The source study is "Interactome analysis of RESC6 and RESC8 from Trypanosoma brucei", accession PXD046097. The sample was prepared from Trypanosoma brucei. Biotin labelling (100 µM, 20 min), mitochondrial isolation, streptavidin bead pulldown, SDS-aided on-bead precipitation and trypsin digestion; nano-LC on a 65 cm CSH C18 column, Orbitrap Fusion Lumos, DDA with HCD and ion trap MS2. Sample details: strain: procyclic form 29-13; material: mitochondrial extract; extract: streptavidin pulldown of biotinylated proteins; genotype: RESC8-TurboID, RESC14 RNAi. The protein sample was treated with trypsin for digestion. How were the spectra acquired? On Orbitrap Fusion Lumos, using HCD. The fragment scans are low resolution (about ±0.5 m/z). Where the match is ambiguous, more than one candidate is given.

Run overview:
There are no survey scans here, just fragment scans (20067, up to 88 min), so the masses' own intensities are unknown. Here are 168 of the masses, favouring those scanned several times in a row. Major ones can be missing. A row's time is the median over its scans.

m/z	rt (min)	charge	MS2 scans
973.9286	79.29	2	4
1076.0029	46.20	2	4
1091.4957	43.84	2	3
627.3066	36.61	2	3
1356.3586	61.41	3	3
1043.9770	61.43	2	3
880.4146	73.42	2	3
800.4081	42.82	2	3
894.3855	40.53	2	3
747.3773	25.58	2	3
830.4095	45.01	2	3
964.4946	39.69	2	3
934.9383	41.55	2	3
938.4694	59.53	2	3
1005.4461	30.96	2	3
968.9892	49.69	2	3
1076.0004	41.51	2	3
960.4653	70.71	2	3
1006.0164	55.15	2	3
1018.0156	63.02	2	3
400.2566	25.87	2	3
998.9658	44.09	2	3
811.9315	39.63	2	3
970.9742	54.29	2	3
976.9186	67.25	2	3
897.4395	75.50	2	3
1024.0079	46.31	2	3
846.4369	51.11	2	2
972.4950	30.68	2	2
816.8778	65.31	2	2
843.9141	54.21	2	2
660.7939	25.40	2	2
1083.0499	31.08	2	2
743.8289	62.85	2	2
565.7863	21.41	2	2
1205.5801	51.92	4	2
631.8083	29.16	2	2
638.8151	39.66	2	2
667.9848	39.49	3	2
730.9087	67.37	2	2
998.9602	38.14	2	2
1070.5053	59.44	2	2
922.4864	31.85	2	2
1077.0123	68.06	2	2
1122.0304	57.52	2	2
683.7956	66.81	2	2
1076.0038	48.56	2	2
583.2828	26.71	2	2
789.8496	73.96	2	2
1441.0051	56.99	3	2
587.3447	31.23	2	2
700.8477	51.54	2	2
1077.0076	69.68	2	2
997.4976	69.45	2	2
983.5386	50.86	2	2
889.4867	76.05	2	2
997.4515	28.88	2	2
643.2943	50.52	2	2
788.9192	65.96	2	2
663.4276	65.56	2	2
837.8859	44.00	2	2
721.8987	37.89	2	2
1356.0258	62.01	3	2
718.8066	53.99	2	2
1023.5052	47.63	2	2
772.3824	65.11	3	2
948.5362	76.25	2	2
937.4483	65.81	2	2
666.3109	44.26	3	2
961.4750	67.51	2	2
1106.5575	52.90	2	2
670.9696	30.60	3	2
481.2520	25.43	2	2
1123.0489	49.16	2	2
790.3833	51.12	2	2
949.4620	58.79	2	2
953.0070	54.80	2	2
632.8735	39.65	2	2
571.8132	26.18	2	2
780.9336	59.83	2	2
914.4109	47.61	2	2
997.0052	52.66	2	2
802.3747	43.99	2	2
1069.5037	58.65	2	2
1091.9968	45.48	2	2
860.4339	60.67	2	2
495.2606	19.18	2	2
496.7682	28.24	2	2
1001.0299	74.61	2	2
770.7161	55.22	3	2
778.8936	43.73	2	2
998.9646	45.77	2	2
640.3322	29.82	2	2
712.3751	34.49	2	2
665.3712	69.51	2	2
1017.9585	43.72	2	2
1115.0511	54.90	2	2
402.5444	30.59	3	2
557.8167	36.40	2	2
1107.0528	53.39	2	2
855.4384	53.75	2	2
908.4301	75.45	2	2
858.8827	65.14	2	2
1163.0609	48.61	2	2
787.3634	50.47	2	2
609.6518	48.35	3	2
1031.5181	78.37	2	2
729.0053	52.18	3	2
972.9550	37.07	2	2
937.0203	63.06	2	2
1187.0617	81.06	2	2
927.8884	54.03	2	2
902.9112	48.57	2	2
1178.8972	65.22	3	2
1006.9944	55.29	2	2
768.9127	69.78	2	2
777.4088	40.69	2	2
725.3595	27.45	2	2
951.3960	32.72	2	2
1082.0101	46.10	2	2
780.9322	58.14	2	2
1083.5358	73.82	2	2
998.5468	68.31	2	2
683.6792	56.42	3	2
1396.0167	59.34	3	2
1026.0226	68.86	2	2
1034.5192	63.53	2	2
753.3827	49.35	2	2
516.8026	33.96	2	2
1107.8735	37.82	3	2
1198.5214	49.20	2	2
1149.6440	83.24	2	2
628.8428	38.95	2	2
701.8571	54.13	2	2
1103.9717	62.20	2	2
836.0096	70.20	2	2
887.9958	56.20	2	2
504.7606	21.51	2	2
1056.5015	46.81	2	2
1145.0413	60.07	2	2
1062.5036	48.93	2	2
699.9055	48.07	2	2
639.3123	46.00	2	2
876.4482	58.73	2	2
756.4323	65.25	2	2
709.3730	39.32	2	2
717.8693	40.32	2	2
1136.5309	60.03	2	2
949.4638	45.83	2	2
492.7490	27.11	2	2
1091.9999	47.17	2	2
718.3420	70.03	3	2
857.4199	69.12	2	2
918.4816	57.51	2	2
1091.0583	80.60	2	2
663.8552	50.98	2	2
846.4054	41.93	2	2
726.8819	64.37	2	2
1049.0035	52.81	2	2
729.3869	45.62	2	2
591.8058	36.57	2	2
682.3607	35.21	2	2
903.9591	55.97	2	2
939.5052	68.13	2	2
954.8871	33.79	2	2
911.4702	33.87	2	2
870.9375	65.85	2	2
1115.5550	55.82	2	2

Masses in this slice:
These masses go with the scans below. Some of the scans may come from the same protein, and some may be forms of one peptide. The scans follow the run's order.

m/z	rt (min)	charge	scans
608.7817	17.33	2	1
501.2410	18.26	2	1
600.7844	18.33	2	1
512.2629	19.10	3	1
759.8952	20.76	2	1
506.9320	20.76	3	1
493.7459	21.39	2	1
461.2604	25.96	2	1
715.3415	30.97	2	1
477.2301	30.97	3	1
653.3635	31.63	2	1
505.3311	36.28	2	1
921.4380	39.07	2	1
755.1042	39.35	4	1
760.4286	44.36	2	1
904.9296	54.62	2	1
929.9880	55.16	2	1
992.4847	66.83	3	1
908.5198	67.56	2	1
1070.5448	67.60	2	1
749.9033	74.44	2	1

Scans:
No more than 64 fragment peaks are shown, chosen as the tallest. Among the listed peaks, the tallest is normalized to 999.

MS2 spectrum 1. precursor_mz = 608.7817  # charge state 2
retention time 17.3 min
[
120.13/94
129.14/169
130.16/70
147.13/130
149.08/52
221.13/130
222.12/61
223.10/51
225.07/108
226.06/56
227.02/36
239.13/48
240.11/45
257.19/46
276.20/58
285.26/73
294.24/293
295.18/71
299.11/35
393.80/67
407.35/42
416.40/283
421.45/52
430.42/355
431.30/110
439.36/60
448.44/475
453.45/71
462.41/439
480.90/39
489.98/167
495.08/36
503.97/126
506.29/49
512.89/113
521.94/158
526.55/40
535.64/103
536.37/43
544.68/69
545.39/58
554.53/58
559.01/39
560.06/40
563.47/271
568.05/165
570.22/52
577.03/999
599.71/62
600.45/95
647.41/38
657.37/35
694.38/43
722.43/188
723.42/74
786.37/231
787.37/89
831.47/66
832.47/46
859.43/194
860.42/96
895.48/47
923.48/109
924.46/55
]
Labelled peaks:
129.14  y(1)-H2O
147.13  y(1)
294.24  y(2)
431.30  y(3)
448.44  y(7)-H2O 2+
462.41  b(7) 2+
535.64  y(8) 2+ or b(8) 2+
570.22  b(4)
647.41  y(5)
657.37  b(5)
786.37  b(6)
787.37  b(6) 13C
923.48  b(7)
924.46  b(7) 13C
Proposed peptide: M(ox)REHSEHFK
ID confidence: very high, 98%
Source protein: Kinetoplastid membrane protein 11 (KMP-11/1, P69300)

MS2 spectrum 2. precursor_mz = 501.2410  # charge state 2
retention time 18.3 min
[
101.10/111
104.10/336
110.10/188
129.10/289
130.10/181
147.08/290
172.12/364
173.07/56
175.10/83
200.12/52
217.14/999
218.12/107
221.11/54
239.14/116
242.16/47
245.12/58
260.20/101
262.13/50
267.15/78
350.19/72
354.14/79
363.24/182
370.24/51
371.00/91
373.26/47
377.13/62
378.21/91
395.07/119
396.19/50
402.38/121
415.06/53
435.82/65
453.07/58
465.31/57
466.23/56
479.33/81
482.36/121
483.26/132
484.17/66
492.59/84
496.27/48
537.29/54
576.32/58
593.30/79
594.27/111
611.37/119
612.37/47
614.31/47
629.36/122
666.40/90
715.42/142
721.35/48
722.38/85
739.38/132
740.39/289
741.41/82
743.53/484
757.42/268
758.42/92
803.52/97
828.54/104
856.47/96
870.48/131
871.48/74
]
Labelled peaks:
110.10  imm H
129.10  y(1)-H2O
147.08  y(1)
217.14  a(2)
262.13  y(2)
363.24  y(3)
373.26  b(3)
435.82  y(7) 2+
483.26  y(4)-NH3
611.37  a(5) or y(5)-H2O
629.36  y(5)
722.38  b(6)-H2O
739.38  y(6)-H2O
740.39  b(6)
741.41  b(6) 13C
757.42  y(6)
758.42  y(6) 13C
870.48  y(7)
871.48  y(7) 13C
Proposed peptide: MIQEHTDK
ID confidence: high, 90%
Source protein: Kinetoplastid membrane protein 11 (KMP-11/1, P69300)

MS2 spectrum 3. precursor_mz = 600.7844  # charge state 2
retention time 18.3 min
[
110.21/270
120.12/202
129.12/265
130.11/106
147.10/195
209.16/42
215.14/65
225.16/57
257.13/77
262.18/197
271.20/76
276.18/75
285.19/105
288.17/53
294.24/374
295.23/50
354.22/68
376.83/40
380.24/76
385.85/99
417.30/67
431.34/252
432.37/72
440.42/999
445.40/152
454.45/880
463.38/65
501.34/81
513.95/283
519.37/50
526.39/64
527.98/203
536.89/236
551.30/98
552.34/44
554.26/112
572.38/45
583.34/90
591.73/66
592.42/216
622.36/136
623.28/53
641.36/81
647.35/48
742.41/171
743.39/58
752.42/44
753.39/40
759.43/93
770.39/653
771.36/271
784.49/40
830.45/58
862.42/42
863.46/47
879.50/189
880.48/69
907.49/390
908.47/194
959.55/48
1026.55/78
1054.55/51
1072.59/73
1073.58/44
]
Against scan 1, the neutral mass is about 15.99 Da lighter. Recurring here: scan 1's y(1), y(2), y(3) and y(5). Moved by the same mass, divided by the ion's charge: that scan's b(4) to 554.26, b(5) to 641.36, b(6) to 770.39, b(7) to 907.49, b(7) 2+ to 454.45.
Labelled peaks:
110.21  imm H
120.12  imm F
129.12  y(1)-H2O
147.10  y(1)
271.20  b(2)-NH3
276.18  y(2)-H2O
288.17  b(2)
294.24  y(2)
385.85  b(6) 2+
417.30  b(3)
431.34  y(3)
432.37  y(3) 13C
454.45  b(7) 2+
527.98  b(8) 2+
554.26  b(4)
641.36  b(5)
647.35  y(5)
742.41  a(6)
752.42  b(6)-H2O
770.39  b(6)
771.36  b(6) 13C
784.49  y(6)
907.49  b(7)
908.47  b(7) 13C
1026.55  a(8)
1054.55  b(8)
Proposed peptide: MREHSEHFK
ID confidence: very high, 99%
Source protein: Kinetoplastid membrane protein 11 (KMP-11/1, P69300)

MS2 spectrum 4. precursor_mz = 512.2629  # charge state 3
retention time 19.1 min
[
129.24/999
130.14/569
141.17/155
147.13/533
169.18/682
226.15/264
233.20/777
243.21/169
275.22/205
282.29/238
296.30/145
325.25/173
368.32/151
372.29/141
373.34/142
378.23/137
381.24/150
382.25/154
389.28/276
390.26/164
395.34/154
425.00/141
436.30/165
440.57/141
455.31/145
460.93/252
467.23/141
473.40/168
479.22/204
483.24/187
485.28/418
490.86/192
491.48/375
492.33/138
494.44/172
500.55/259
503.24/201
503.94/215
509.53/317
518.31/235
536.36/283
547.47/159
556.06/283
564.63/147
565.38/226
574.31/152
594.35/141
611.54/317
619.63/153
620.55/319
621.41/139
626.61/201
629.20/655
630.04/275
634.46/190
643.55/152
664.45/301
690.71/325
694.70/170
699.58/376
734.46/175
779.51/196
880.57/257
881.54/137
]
Labelled peaks:
147.13  y(1)
233.20  a(2)
275.22  y(2)
372.29  y(3)-NH3 or b(3)-NH3
389.28  y(3)
436.30  b(7) 2+
491.48  b(8)-H2O 2+
500.55  b(8) 2+ or y(8)-H2O 2+
509.53  y(8) 2+
518.31  b(4)
536.36  y(4)
664.45  y(5)
694.70  y(11) 2+ or b(11) 2+
779.51  y(6)
880.57  y(7)
881.54  y(7) 13C
Proposed peptide: M(ox)IQEHTDKFNKK
ID confidence: very high, 99%
Source protein: Kinetoplastid membrane protein 11 (KMP-11/1, P69300)

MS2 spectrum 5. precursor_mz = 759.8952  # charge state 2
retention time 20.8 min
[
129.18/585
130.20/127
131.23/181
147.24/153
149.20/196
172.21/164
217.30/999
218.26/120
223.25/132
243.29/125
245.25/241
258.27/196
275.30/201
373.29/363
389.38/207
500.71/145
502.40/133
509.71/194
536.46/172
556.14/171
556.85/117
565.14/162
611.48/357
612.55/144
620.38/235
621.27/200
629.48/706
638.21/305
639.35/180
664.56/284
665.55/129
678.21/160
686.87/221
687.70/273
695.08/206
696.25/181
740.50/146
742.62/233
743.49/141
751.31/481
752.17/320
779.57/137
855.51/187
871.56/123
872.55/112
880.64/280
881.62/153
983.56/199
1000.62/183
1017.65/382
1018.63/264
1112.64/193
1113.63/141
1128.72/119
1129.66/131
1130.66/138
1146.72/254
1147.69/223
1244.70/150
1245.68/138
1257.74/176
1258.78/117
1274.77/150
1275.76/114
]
Relative to scan 4, this peptide measures about 15.99 Da lighter. Recurring here: that scan's y(1), y(2), y(3), y(4), y(5), y(6) and y(7). Shifted by that mass: scan 4's b(4) to 502.40.
Labelled peaks:
129.18  y(1)-H2O
147.24  y(1)
217.30  a(2)
245.25  b(2)
258.27  y(2)-NH3
275.30  y(2)
373.29  b(3)
389.38  y(3)
502.40  b(4)
536.46  y(4)
611.48  a(5)
638.21  y(10) 2+
639.35  b(5)
664.56  y(5)
665.55  y(5) 13C
740.50  b(6)
751.31  parent-H2O 2+
779.57  y(6)
855.51  b(7)
880.64  y(7)
881.62  y(7) 13C
983.56  b(8)
1000.62  y(8)-NH3
1017.65  y(8)
1018.63  y(8) 13C
1112.64  b(9)-H2O
1128.72  y(9)-H2O
1129.66  y(9)-NH3
1130.66  b(9)
1146.72  y(9)
1147.69  y(9) 13C
1244.70  b(10)
1245.68  b(10) 13C
1257.74  y(10)-NH3
1258.78  y(10)-NH3 13C
1274.77  y(10)
1275.76  y(10) 13C
Proposed peptide: MIQEHTDKFNKK
ID confidence: very high, 99%
Source protein: Kinetoplastid membrane protein 11 (KMP-11/1, P69300)

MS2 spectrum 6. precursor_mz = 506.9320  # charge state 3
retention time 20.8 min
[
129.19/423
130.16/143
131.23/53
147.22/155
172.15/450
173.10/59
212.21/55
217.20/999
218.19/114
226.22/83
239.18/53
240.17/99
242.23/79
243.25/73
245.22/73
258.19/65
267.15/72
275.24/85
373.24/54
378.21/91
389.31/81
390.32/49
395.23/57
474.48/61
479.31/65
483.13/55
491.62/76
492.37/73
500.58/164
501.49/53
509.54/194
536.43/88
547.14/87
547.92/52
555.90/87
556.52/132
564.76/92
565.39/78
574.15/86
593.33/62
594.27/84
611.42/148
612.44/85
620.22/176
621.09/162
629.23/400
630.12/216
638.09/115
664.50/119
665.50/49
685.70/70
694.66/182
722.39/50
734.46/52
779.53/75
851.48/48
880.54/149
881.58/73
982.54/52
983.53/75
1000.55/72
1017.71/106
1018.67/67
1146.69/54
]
Same neutral mass as scan 5, at another charge and at about the same time. Shared peaks include that scan's y(3), y(4), y(5), y(6), y(7), y(8), y(9) and y(10) 2+.
Labelled peaks:
129.19  y(1)-H2O
147.22  y(1)
217.20  a(2)
245.22  b(2)
258.19  y(2)-NH3
275.24  y(2)
373.24  b(3)
389.31  y(3)
492.37  b(8) 2+
500.58  y(8)-H2O 2+
509.54  y(8) 2+
536.43  y(4)
574.15  y(9) 2+
611.42  a(5)
638.09  y(10) 2+
664.50  y(5)
665.50  y(5) 13C
694.66  y(11) 2+
722.39  b(6)-H2O
779.53  y(6)
880.54  y(7)
881.58  y(7) 13C
983.53  b(8)
1017.71  y(8)
1018.67  y(8) 13C
1146.69  y(9)
Proposed peptide: MIQEHTDKFNKK
ID confidence: very high, 99%
Source protein: Kinetoplastid membrane protein 11 (KMP-11/1, P69300)

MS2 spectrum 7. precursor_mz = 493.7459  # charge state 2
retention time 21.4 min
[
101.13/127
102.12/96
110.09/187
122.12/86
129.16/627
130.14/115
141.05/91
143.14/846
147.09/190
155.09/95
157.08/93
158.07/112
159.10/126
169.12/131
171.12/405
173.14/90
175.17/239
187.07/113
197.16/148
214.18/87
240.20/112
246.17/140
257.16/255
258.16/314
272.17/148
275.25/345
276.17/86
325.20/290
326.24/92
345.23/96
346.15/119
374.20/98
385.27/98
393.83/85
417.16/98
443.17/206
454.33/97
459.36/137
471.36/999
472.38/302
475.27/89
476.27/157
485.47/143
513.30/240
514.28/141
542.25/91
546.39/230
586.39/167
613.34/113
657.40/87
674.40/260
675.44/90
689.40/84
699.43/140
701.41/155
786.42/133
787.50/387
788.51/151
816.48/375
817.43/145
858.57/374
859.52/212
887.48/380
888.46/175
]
Labelled peaks:
129.16  y(1)-H2O
143.14  a(2)
147.09  y(1)
171.12  b(2)
258.16  a(3)
275.25  y(2)
374.20  y(3)
454.33  y(4)-NH3
471.36  y(4)
472.38  y(4) 13C
586.39  y(5)
613.34  b(6)
701.41  y(6)
816.48  y(7)
817.43  y(7) 13C
887.48  y(8)
888.46  y(8) 13C
Proposed peptide: VADDDPVQK
ID confidence: very high, 99%
Source protein: DUF3456 domain-containing protein (Tb11.02.2840, Q385Q0)

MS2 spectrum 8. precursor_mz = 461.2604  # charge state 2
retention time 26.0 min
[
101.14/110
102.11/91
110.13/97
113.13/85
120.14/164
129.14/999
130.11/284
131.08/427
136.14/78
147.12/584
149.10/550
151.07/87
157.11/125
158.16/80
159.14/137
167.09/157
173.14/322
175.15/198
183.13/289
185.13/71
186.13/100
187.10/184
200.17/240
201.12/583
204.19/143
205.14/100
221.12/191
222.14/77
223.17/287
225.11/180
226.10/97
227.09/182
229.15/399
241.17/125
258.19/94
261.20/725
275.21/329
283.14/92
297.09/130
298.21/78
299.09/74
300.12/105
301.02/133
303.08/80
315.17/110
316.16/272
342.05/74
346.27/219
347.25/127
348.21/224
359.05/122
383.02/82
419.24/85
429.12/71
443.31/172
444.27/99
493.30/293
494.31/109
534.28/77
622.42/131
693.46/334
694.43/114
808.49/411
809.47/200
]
Labelled peaks:
120.14  imm F
129.14  y(1)-H2O
147.12  y(1)
201.12  a(2)
229.15  b(2)
258.19  y(2)-NH3
275.21  y(2)
300.12  b(3)
346.27  y(3)
429.12  b(4)
493.30  y(4)
494.31  y(4) 13C
622.42  y(5)
693.46  y(6)
694.43  y(6) 13C
808.49  y(7)
809.47  y(7) 13C
Proposed peptide: LDAEFAKK
ID confidence: very high, 99%
Source protein: Kinetoplastid membrane protein 11 (KMP-11/1, P69300)

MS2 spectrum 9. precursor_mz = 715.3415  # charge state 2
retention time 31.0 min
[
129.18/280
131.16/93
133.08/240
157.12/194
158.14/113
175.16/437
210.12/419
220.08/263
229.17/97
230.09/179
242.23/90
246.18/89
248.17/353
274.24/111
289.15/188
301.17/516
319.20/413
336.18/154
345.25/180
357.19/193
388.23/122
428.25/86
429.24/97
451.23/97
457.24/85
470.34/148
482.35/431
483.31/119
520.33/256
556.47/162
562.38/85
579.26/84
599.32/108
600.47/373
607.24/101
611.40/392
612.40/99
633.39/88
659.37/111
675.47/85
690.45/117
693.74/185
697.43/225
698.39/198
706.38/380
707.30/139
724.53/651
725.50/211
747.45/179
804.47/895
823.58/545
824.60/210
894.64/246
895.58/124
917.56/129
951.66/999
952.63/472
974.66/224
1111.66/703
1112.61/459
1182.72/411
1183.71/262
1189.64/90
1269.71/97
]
Labelled peaks:
133.08  a(1)
157.12  y(1)-H2O
175.16  y(1)
220.08  a(2)
230.09  b(2)-H2O
248.17  b(2)
274.24  y(2)
301.17  b(3)-H2O
319.20  b(3)
345.25  y(3)
451.23  a(4)
482.35  y(4)
483.31  y(4) 13C
556.47  y(10) 2+
607.24  b(6)
611.40  y(5)
612.40  y(5) 13C
724.53  y(6)
725.50  y(6) 13C
823.58  y(7)
824.60  y(7) 13C
894.64  y(8)
895.58  y(8) 13C
951.66  y(9)
952.63  y(9) 13C
1111.66  y(10)
1112.61  y(10) 13C
1182.72  y(11)
1183.71  y(11) 13C
1269.71  y(12)
Proposed peptide: C(cam)SAC(cam)GAVIEHAVR
ID confidence: very high, 99%
Source protein: DUF3456 domain-containing protein (Tb11.02.2840, Q385Q0)

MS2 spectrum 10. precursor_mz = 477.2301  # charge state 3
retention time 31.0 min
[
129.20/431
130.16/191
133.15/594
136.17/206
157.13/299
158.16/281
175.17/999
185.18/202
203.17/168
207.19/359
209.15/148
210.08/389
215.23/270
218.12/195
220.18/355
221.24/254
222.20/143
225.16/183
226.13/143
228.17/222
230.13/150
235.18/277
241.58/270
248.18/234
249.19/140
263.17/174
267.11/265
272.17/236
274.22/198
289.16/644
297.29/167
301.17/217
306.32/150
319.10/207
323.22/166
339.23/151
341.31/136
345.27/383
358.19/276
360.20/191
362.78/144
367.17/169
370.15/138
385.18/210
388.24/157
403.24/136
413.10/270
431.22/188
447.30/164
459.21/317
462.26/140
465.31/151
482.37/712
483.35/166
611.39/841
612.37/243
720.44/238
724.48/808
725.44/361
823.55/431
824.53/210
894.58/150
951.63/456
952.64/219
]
The same neutral mass as scan 9, at another charge and at about the same time. Shared peaks include scan 9's y(2), y(3), y(4), y(5), y(6), y(7), y(8) and y(9).
Labelled peaks:
133.15  a(1)
157.13  y(1)-H2O
175.17  y(1)
220.18  a(2)
230.13  b(2)-H2O
248.18  b(2)
274.22  y(2)
301.17  b(3)-H2O
306.32  y(5) 2+
319.10  b(3)
345.27  y(3)
362.78  y(6) 2+
465.31  y(4)-NH3
482.37  y(4)
483.35  y(4) 13C
611.39  y(5)
612.37  y(5) 13C
724.48  y(6)
725.44  y(6) 13C
823.55  y(7)
824.53  y(7) 13C
894.58  y(8)
951.63  y(9)
952.64  y(9) 13C
Proposed peptide: C(cam)SAC(cam)GAVIEHAVR
ID confidence: very high, 99%
Source protein: DUF3456 domain-containing protein (Tb11.02.2840, Q385Q0)

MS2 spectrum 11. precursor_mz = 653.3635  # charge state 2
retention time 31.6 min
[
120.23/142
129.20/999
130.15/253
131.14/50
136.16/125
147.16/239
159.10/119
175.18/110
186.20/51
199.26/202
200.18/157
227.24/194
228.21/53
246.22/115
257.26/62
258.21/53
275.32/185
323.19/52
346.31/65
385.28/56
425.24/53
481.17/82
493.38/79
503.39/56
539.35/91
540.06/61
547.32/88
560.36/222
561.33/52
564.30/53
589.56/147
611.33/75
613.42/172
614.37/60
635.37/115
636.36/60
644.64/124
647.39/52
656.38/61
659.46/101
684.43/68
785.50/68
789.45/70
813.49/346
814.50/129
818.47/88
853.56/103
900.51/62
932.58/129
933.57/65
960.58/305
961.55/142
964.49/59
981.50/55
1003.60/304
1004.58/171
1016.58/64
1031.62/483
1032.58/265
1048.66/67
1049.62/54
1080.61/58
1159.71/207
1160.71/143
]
Against scan 8, this peptide measures about 384.21 Da heavier. Recurring here: scan 8's y(1), y(2), y(3) and y(4). Moved by the same mass: scan 8's b(2) to 613.42 (b(5) here), b(3) to 684.43 (b(6) here), b(4) to 813.49 (b(7) here).
Labelled peaks:
120.23  imm F
129.20  y(1)-H2O
147.16  y(1)
257.26  y(2)-H2O
275.32  y(2)
346.31  y(3)
385.28  b(3)
493.38  y(4)
539.35  y(9) 2+
613.42  b(5)
614.37  b(5) 13C
644.64  parent-H2O 2+
656.38  a(6)
684.43  b(6)
785.50  a(7)
813.49  b(7)
814.50  b(7) 13C
932.58  a(8)
960.58  b(8)
961.55  b(8) 13C
1003.60  a(9)
1031.62  b(9)
1032.58  b(9) 13C
1159.71  b(10)
1160.71  b(10) 13C
Proposed peptide: LDRLDAEFAKK
ID confidence: very high, 99%
Source protein: Kinetoplastid membrane protein 11 (KMP-11/1, P69300)

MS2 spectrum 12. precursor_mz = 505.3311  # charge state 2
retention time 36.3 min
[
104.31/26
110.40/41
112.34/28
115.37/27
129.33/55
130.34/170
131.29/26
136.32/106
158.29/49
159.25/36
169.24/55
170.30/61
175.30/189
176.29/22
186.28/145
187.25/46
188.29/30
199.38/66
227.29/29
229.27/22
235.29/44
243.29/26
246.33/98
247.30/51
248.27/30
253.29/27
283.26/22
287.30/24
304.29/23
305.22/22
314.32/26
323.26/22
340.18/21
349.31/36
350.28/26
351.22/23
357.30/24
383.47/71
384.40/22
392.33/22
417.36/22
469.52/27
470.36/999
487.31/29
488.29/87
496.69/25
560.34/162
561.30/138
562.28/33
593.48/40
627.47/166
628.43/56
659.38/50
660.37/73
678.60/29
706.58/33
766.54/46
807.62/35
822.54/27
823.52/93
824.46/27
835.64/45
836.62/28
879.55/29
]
Labelled peaks:
158.29  y(1)-NH3
175.30  y(1)
199.38  a(2)
227.29  b(2)
287.30  y(2)-NH3
304.29  y(2)
383.47  b(3)
384.40  b(3) 13C
417.36  y(3)
593.48  b(5)
627.47  y(5)
628.43  y(5) 13C
706.58  b(6)
766.54  y(6)-NH3
835.64  b(7)
836.62  b(7) 13C
Proposed peptide: LLRPIIER
ID confidence: moderate, 70%
Source protein: DUF3456 domain-containing protein (Tb11.02.2840, Q385Q0), if the peptide is right

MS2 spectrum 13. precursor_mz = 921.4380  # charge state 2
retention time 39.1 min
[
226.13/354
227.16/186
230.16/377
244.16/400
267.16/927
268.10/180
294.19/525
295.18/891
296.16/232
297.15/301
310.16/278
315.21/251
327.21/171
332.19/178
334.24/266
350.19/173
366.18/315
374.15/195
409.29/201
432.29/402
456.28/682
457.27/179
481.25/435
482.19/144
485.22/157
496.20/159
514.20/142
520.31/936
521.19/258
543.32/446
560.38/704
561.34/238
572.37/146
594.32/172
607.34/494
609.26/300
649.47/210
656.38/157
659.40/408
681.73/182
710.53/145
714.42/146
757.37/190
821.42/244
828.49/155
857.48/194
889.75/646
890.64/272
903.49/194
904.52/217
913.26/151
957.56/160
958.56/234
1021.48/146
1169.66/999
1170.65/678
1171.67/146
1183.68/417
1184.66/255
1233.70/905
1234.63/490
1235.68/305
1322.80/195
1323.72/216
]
Labelled peaks:
267.16  a(2)
294.19  y(2)
295.18  b(2)
366.18  b(3)
481.25  b(4)
482.19  b(4) 13C
520.31  y(4)
521.19  y(4) 13C
607.34  y(5)
609.26  b(5)
710.53  b(13) 2+
821.42  y(7) or b(7)
1021.48  y(9) or b(9)
1233.70  y(11)
1234.63  y(11) 13C
1322.80  b(12)
Proposed peptide: FFADKPDEATLSPEM(ox)K
ID confidence: very high, 99%
Source protein: Kinetoplastid membrane protein 11 (KMP-11/1, P69300)

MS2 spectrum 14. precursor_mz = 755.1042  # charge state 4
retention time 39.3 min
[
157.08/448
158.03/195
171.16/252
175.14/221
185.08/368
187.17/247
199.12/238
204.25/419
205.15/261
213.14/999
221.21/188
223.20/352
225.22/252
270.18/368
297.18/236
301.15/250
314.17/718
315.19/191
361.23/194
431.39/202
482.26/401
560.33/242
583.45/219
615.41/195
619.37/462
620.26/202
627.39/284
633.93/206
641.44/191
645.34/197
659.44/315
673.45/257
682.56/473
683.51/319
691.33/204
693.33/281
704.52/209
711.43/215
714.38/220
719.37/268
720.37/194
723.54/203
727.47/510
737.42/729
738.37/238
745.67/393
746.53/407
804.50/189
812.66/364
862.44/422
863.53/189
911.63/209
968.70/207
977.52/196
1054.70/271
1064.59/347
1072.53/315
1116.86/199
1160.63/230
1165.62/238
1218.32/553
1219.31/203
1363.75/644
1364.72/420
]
Labelled peaks:
157.08  b(2)
187.17  y(2)-NH3
204.25  y(2)
270.18  b(3)
301.15  y(3)-H2O
482.26  y(4) or b(5)
583.45  y(11) 2+ or b(6)
619.37  y(5)
620.26  y(5) 13C
633.93  y(12) 2+
682.56  y(13) 2+
746.53  y(21) 3+
812.66  y(23) 3+
862.44  y(8)
863.53  y(8) 13C
968.70  y(18) 2+ or b(19)-H2O 2+
977.52  y(9)
1054.70  y(20) 2+
1064.59  y(10)
1160.63  y(22)-H2O 2+
1165.62  y(11)
1218.32  y(23) 2+
1363.75  y(13)
1364.72  y(13) 13C
Proposed peptide: GVLPDTPTETADVDKDPTTSDGSVHYDGK
ID confidence: very high, 99%
Source protein: Uncharacterized protein (Tb08.5H5.370, Q57UK0)

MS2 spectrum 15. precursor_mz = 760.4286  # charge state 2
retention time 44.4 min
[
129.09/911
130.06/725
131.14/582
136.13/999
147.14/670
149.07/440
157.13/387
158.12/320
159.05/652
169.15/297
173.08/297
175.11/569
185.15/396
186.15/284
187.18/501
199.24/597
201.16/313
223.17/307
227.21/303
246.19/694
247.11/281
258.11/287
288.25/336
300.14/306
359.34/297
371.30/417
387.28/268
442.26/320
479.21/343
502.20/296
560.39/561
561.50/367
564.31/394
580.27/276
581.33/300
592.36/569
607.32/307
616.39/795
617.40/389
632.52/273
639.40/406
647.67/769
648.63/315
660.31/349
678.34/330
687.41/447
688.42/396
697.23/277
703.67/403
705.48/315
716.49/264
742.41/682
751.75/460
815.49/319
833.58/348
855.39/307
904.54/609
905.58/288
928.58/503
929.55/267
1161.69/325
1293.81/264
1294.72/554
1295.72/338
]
Labelled peaks:
129.09  y(1)-H2O
147.14  y(1)
199.24  a(2)
227.21  b(2)
246.19  y(2)
359.34  y(3)
502.20  y(4)-NH3
592.36  b(6)
616.39  y(5)
617.40  y(5) 13C
687.41  y(6)
705.48  b(7)
751.75  parent-H2O 2+
815.49  y(7)
833.58  b(8)
904.54  b(9)
905.58  b(9) 13C
928.58  y(8)
929.55  y(8) 13C
1161.69  b(11)
1293.81  y(12)
Proposed peptide: LLGNGHLQAPC(cam)IVK
ID confidence: very high, 99%
Source protein: Large ribosomal subunit protein uL15 (RPL27A, O15883)

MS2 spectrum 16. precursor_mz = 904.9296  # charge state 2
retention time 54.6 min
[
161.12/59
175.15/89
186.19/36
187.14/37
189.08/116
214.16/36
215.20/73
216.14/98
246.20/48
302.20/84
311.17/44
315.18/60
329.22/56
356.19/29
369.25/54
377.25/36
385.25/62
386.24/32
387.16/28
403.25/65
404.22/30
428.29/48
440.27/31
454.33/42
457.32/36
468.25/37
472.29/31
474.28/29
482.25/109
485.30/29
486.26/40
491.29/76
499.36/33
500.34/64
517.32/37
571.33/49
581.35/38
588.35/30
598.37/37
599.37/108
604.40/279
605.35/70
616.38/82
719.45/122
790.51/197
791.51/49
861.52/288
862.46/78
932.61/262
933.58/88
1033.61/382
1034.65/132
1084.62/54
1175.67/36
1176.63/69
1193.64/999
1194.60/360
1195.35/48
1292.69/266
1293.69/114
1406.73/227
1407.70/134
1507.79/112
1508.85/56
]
Labelled peaks:
161.12  a(2)
175.15  y(1)
189.08  b(2)
246.20  y(2)
302.20  b(3)
377.25  y(3)
385.25  b(4)-H2O
403.25  b(4)
474.28  y(4)-NH3
491.29  y(4)
499.36  b(5)-H2O
500.34  b(5)-NH3
517.32  b(5)
588.35  a(6)
598.37  b(6)-H2O
599.37  b(6)-NH3
604.40  y(5)
605.35  y(5) 13C
616.38  b(6)
719.45  y(6)
790.51  y(7)
791.51  y(7) 13C
861.52  y(8)
862.46  y(8) 13C
932.61  y(9)
933.58  y(9) 13C
1033.61  y(10)
1034.65  y(10) 13C
1175.67  y(11)-H2O
1176.63  y(11)-NH3
1193.64  y(11)
1194.60  y(11) 13C
1292.69  y(12)
1293.69  y(12) 13C
1406.73  y(13)
1407.70  y(13) 13C
1507.79  y(14)
1508.85  y(14) 13C
Proposed peptide: GMLTNVC(cam)TAAADINMAR
ID confidence: very high, 99%
Source protein: Glycerol-3-phosphate dehydrogenase [NAD(+)], glycosomal (GPD, P90593)

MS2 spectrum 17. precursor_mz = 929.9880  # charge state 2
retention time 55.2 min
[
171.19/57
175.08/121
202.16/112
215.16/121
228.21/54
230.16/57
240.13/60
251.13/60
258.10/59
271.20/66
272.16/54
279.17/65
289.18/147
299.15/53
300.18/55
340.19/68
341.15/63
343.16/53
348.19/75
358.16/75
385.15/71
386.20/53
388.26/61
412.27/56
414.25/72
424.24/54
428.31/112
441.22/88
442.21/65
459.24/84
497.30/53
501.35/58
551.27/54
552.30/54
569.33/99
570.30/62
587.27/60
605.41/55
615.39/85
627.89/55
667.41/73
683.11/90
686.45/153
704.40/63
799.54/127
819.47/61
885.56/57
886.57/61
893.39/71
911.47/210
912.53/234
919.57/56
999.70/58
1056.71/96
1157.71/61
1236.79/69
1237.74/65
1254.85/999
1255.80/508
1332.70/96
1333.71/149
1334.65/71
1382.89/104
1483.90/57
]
Labelled peaks:
175.08  y(1)
202.16  b(2)
289.18  b(3) or y(2)
348.19  a(4)
358.16  b(4)-H2O
388.26  y(3)
459.24  b(5)-H2O
501.35  y(4)
587.27  b(6)-H2O
605.41  b(6)
615.39  y(5)
627.89  y(12) 2+
683.11  y(13)-H2O 2+
686.45  y(6)
799.54  y(7)
886.57  y(17) 2+
912.53  y(8)
999.70  y(9)
1056.71  y(10)
1157.71  y(11)
1236.79  y(12)-H2O
1254.85  y(12)
1255.80  y(12) 13C
1382.89  y(13)
1483.90  y(14)
Proposed peptide: SNSSTQPTGSIIANLVNR
ID confidence: very high, 99%
Source protein: Immunodominant antigen, putative (Tb07.5F10.700, Q57UM8)

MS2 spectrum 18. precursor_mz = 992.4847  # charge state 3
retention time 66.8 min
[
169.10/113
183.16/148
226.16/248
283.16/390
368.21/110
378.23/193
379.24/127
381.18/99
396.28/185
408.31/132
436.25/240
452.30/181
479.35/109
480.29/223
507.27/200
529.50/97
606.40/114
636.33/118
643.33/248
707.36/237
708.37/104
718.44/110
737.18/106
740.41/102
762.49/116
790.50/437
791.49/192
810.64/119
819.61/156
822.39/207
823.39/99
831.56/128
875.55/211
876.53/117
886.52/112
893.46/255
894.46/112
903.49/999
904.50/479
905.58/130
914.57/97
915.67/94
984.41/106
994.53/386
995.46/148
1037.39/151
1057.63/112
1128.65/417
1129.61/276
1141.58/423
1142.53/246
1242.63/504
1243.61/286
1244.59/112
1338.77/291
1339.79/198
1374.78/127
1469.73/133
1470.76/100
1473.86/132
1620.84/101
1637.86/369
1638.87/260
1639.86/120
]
Labelled peaks:
378.23  y(3)
381.18  b(3)
452.30  b(7) 2+ or a(4)
480.29  b(4)
507.27  y(4)
529.50  b(9) 2+
636.33  y(5)
643.33  b(5)
707.36  y(6)
708.37  y(6) 13C
718.44  b(13) 2+
790.50  b(6)
791.49  b(6) 13C
819.61  y(15) 2+
822.39  y(7)
823.39  y(7) 13C
886.52  b(7)-NH3
893.46  y(8)
894.46  y(8) 13C
903.49  b(7)
904.50  b(7) 13C
994.53  y(9)
995.46  y(9) 13C
1037.39  y(20) 2+
1057.63  b(9)
1128.65  b(10)
1129.61  b(10) 13C
1141.58  y(10)
1142.53  y(10) 13C
1242.63  y(11)
1243.61  y(11) 13C
1338.77  b(12)
1339.79  b(12) 13C
1469.73  y(13)
1470.76  y(13) 13C
1620.84  b(15) or y(15)-NH3
1637.86  y(15)
1638.87  y(15) 13C
Proposed peptide: HENVYFLPGAPLPANLTFTADAEEC(cam)AK
ID confidence: very high, 99%
Source protein: Glycerol-3-phosphate dehydrogenase [NAD(+)], glycosomal (GPD, P90593)

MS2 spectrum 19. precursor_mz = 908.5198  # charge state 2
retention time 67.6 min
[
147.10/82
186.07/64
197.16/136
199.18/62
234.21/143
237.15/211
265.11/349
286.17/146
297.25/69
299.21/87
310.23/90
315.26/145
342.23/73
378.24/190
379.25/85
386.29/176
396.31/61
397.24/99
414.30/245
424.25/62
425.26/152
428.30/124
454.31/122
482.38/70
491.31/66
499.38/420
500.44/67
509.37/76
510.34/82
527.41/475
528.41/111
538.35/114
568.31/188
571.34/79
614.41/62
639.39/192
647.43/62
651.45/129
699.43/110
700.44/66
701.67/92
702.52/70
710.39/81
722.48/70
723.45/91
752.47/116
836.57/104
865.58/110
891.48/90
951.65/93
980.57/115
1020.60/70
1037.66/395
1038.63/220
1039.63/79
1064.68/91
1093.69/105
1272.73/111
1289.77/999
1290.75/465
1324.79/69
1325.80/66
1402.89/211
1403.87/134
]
Labelled peaks:
147.10  y(1)
186.07  b(2)
234.21  y(2)
297.25  b(3)-H2O
315.26  b(3)
386.29  a(4)
396.31  b(4)-H2O
397.24  y(3) or b(4)-NH3
414.30  b(4)
424.25  y(8)-H2O 2+
454.31  y(4)
499.38  a(5)
509.37  b(5)-H2O
510.34  b(5)-NH3
527.41  b(5)
528.41  b(5) 13C
538.35  y(10)-H2O 2+
568.31  y(5)
639.39  y(6)
723.45  b(7)
752.47  y(7)
836.57  b(8)
865.58  y(8)
951.65  b(9)
980.57  y(9)
1064.68  b(10)
1093.69  y(10)
1272.73  y(12)-NH3
1289.77  y(12)
1290.75  y(12) 13C
1402.89  y(13)
1403.87  y(13) 13C
Proposed peptide: KGEVLPVIDLLANGYSK
ID confidence: very high, 99%
Source protein: Large ribosomal subunit protein uL15 (RPL27A, O15883)

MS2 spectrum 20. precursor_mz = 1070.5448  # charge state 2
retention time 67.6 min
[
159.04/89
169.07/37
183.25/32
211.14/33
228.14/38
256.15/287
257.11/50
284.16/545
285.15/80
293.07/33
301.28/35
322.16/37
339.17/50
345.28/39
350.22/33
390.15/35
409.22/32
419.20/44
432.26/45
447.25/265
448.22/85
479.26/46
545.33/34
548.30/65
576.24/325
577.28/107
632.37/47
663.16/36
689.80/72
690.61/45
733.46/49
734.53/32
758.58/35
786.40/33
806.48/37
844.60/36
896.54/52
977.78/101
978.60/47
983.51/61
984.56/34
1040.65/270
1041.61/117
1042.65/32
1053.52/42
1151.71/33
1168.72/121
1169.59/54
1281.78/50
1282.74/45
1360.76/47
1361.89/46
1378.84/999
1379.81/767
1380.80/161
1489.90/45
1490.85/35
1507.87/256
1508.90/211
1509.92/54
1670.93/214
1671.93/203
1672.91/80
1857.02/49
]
Labelled peaks:
159.04  imm W
169.07  b(2)-H2O
256.15  a(3)
284.16  b(3)
345.28  y(3)
432.26  y(4)
545.33  y(5)
576.24  y(11)-H2O 2+
632.37  y(6)
733.46  y(7)
896.54  y(8)
977.78  y(17) 2+
983.51  y(9)
984.56  y(9) 13C
1040.65  y(10)
1041.61  y(10) 13C
1151.71  y(11)-NH3
1168.72  y(11)
1169.59  y(11) 13C
1281.78  y(12)
1282.74  y(12) 13C
1360.76  y(13)-H2O
1378.84  y(13)
1379.81  y(13) 13C
1489.90  y(14)-H2O
1507.87  y(14)
1670.93  y(15)
1671.93  y(15) 13C
1857.02  y(16)
Proposed peptide: SVPWYEPLQGSYTSLSGLR
ID confidence: very high, 99%
Source protein: Methyltransferase (Tb10.6k15.3820, Q4FKJ2)

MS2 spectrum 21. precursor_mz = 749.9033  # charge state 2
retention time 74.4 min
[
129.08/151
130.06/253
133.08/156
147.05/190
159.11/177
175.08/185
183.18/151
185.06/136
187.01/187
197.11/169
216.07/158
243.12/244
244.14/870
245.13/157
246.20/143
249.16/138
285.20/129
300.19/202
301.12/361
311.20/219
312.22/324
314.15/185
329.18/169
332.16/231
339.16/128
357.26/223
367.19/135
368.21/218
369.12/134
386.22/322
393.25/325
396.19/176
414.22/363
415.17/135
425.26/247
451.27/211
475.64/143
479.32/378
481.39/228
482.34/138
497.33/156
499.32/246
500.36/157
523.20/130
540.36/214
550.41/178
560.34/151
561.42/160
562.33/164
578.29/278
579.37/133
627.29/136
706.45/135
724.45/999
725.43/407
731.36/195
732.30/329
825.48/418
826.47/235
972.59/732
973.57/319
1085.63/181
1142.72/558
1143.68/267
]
Labelled peaks:
129.08  y(1)-H2O
147.05  y(1)
216.07  a(3)
244.14  b(3)
246.20  y(2)
329.18  a(4)
339.16  b(4)-H2O
357.26  b(4)
386.22  a(5)
393.25  y(3)
396.19  b(5)-H2O
414.22  b(5)
415.17  b(5) 13C
499.32  a(6)
540.36  y(4)
627.29  y(5)
706.45  y(6)-H2O
724.45  y(6)
725.43  y(6) 13C
825.48  y(7)
826.47  y(7) 13C
972.59  y(8)
973.57  y(8) 13C
1085.63  y(9)
1142.72  y(10)
1143.68  y(10) 13C
Proposed peptide: GGELGIFTPSFFVK
ID confidence: very high, 99%
Source protein: Methyltransferase (Tb10.6k15.3820, Q4FKJ2)

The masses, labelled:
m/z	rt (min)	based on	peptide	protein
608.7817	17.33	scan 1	M(ox)REHSEHFK	KMP-11/1
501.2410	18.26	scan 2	MIQEHTDK	KMP-11/1
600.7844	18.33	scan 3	MREHSEHFK	KMP-11/1
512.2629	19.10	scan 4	M(ox)IQEHTDKFNKK	KMP-11/1
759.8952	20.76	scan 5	MIQEHTDKFNKK	KMP-11/1
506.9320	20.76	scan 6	MIQEHTDKFNKK	KMP-11/1
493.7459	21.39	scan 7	VADDDPVQK	DUF3456 domain-containing protein (Q385Q0)
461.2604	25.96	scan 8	LDAEFAKK	KMP-11/1
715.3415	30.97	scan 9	C(cam)SAC(cam)GAVIEHAVR	DUF3456 domain-containing protein (Q385Q0)
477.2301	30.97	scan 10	C(cam)SAC(cam)GAVIEHAVR	DUF3456 domain-containing protein (Q385Q0)
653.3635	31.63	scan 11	LDRLDAEFAKK	KMP-11/1
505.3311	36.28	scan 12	LLRPIIER (uncertain)	DUF3456 domain-containing protein (Q385Q0), if the peptide is right
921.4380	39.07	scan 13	FFADKPDEATLSPEM(ox)K	KMP-11/1
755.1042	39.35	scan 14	GVLPDTPTETADVDKDPTTSDGSVHYDGK	Tb08.5H5.370
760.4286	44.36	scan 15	LLGNGHLQAPC(cam)IVK	RPL27A
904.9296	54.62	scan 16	GMLTNVC(cam)TAAADINMAR	GPD
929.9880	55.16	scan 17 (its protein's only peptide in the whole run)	SNSSTQPTGSIIANLVNR	Tb07.5F10.700 (rests on one peptide)
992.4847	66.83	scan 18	HENVYFLPGAPLPANLTFTADAEEC(cam)AK	GPD
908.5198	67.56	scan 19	KGEVLPVIDLLANGYSK	RPL27A
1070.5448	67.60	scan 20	SVPWYEPLQGSYTSLSGLR	Methyltransferase (Q4FKJ2)
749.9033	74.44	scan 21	GGELGIFTPSFFVK	Methyltransferase (Q4FKJ2)

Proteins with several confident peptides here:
- Scans 1, 2, 3, 4, 5, 6, 8, 11 and 13: 6 peptides of Kinetoplastid membrane protein 11 (KMP-11/1, P69300). These scans cover residues 12-22, 30-45 and 54-74 of its 92 residues.
- Scans 7, 9 and 10: 2 peptides of DUF3456 domain-containing protein (Tb11.02.2840, Q385Q0). These scans cover residues 47-55 and 71-83 of its 250 residues. Scan 12 may belong here too.
- Scans 15 and 19: 2 peptides of Large ribosomal subunit protein uL15 (RPL27A, O15883). These scans cover residues 92-122 of its 145 residues.
- Scans 16 and 18: 2 peptides of Glycerol-3-phosphate dehydrogenase [NAD(+)], glycosomal (GPD, P90593). These scans cover residues 51-77 and 156-172 of its 354 residues.
- Scans 20 and 21: 2 peptides of Methyltransferase (Tb10.6k15.3820, Q4FKJ2). These scans cover residues 273-291 and 334-347 of its 359 residues.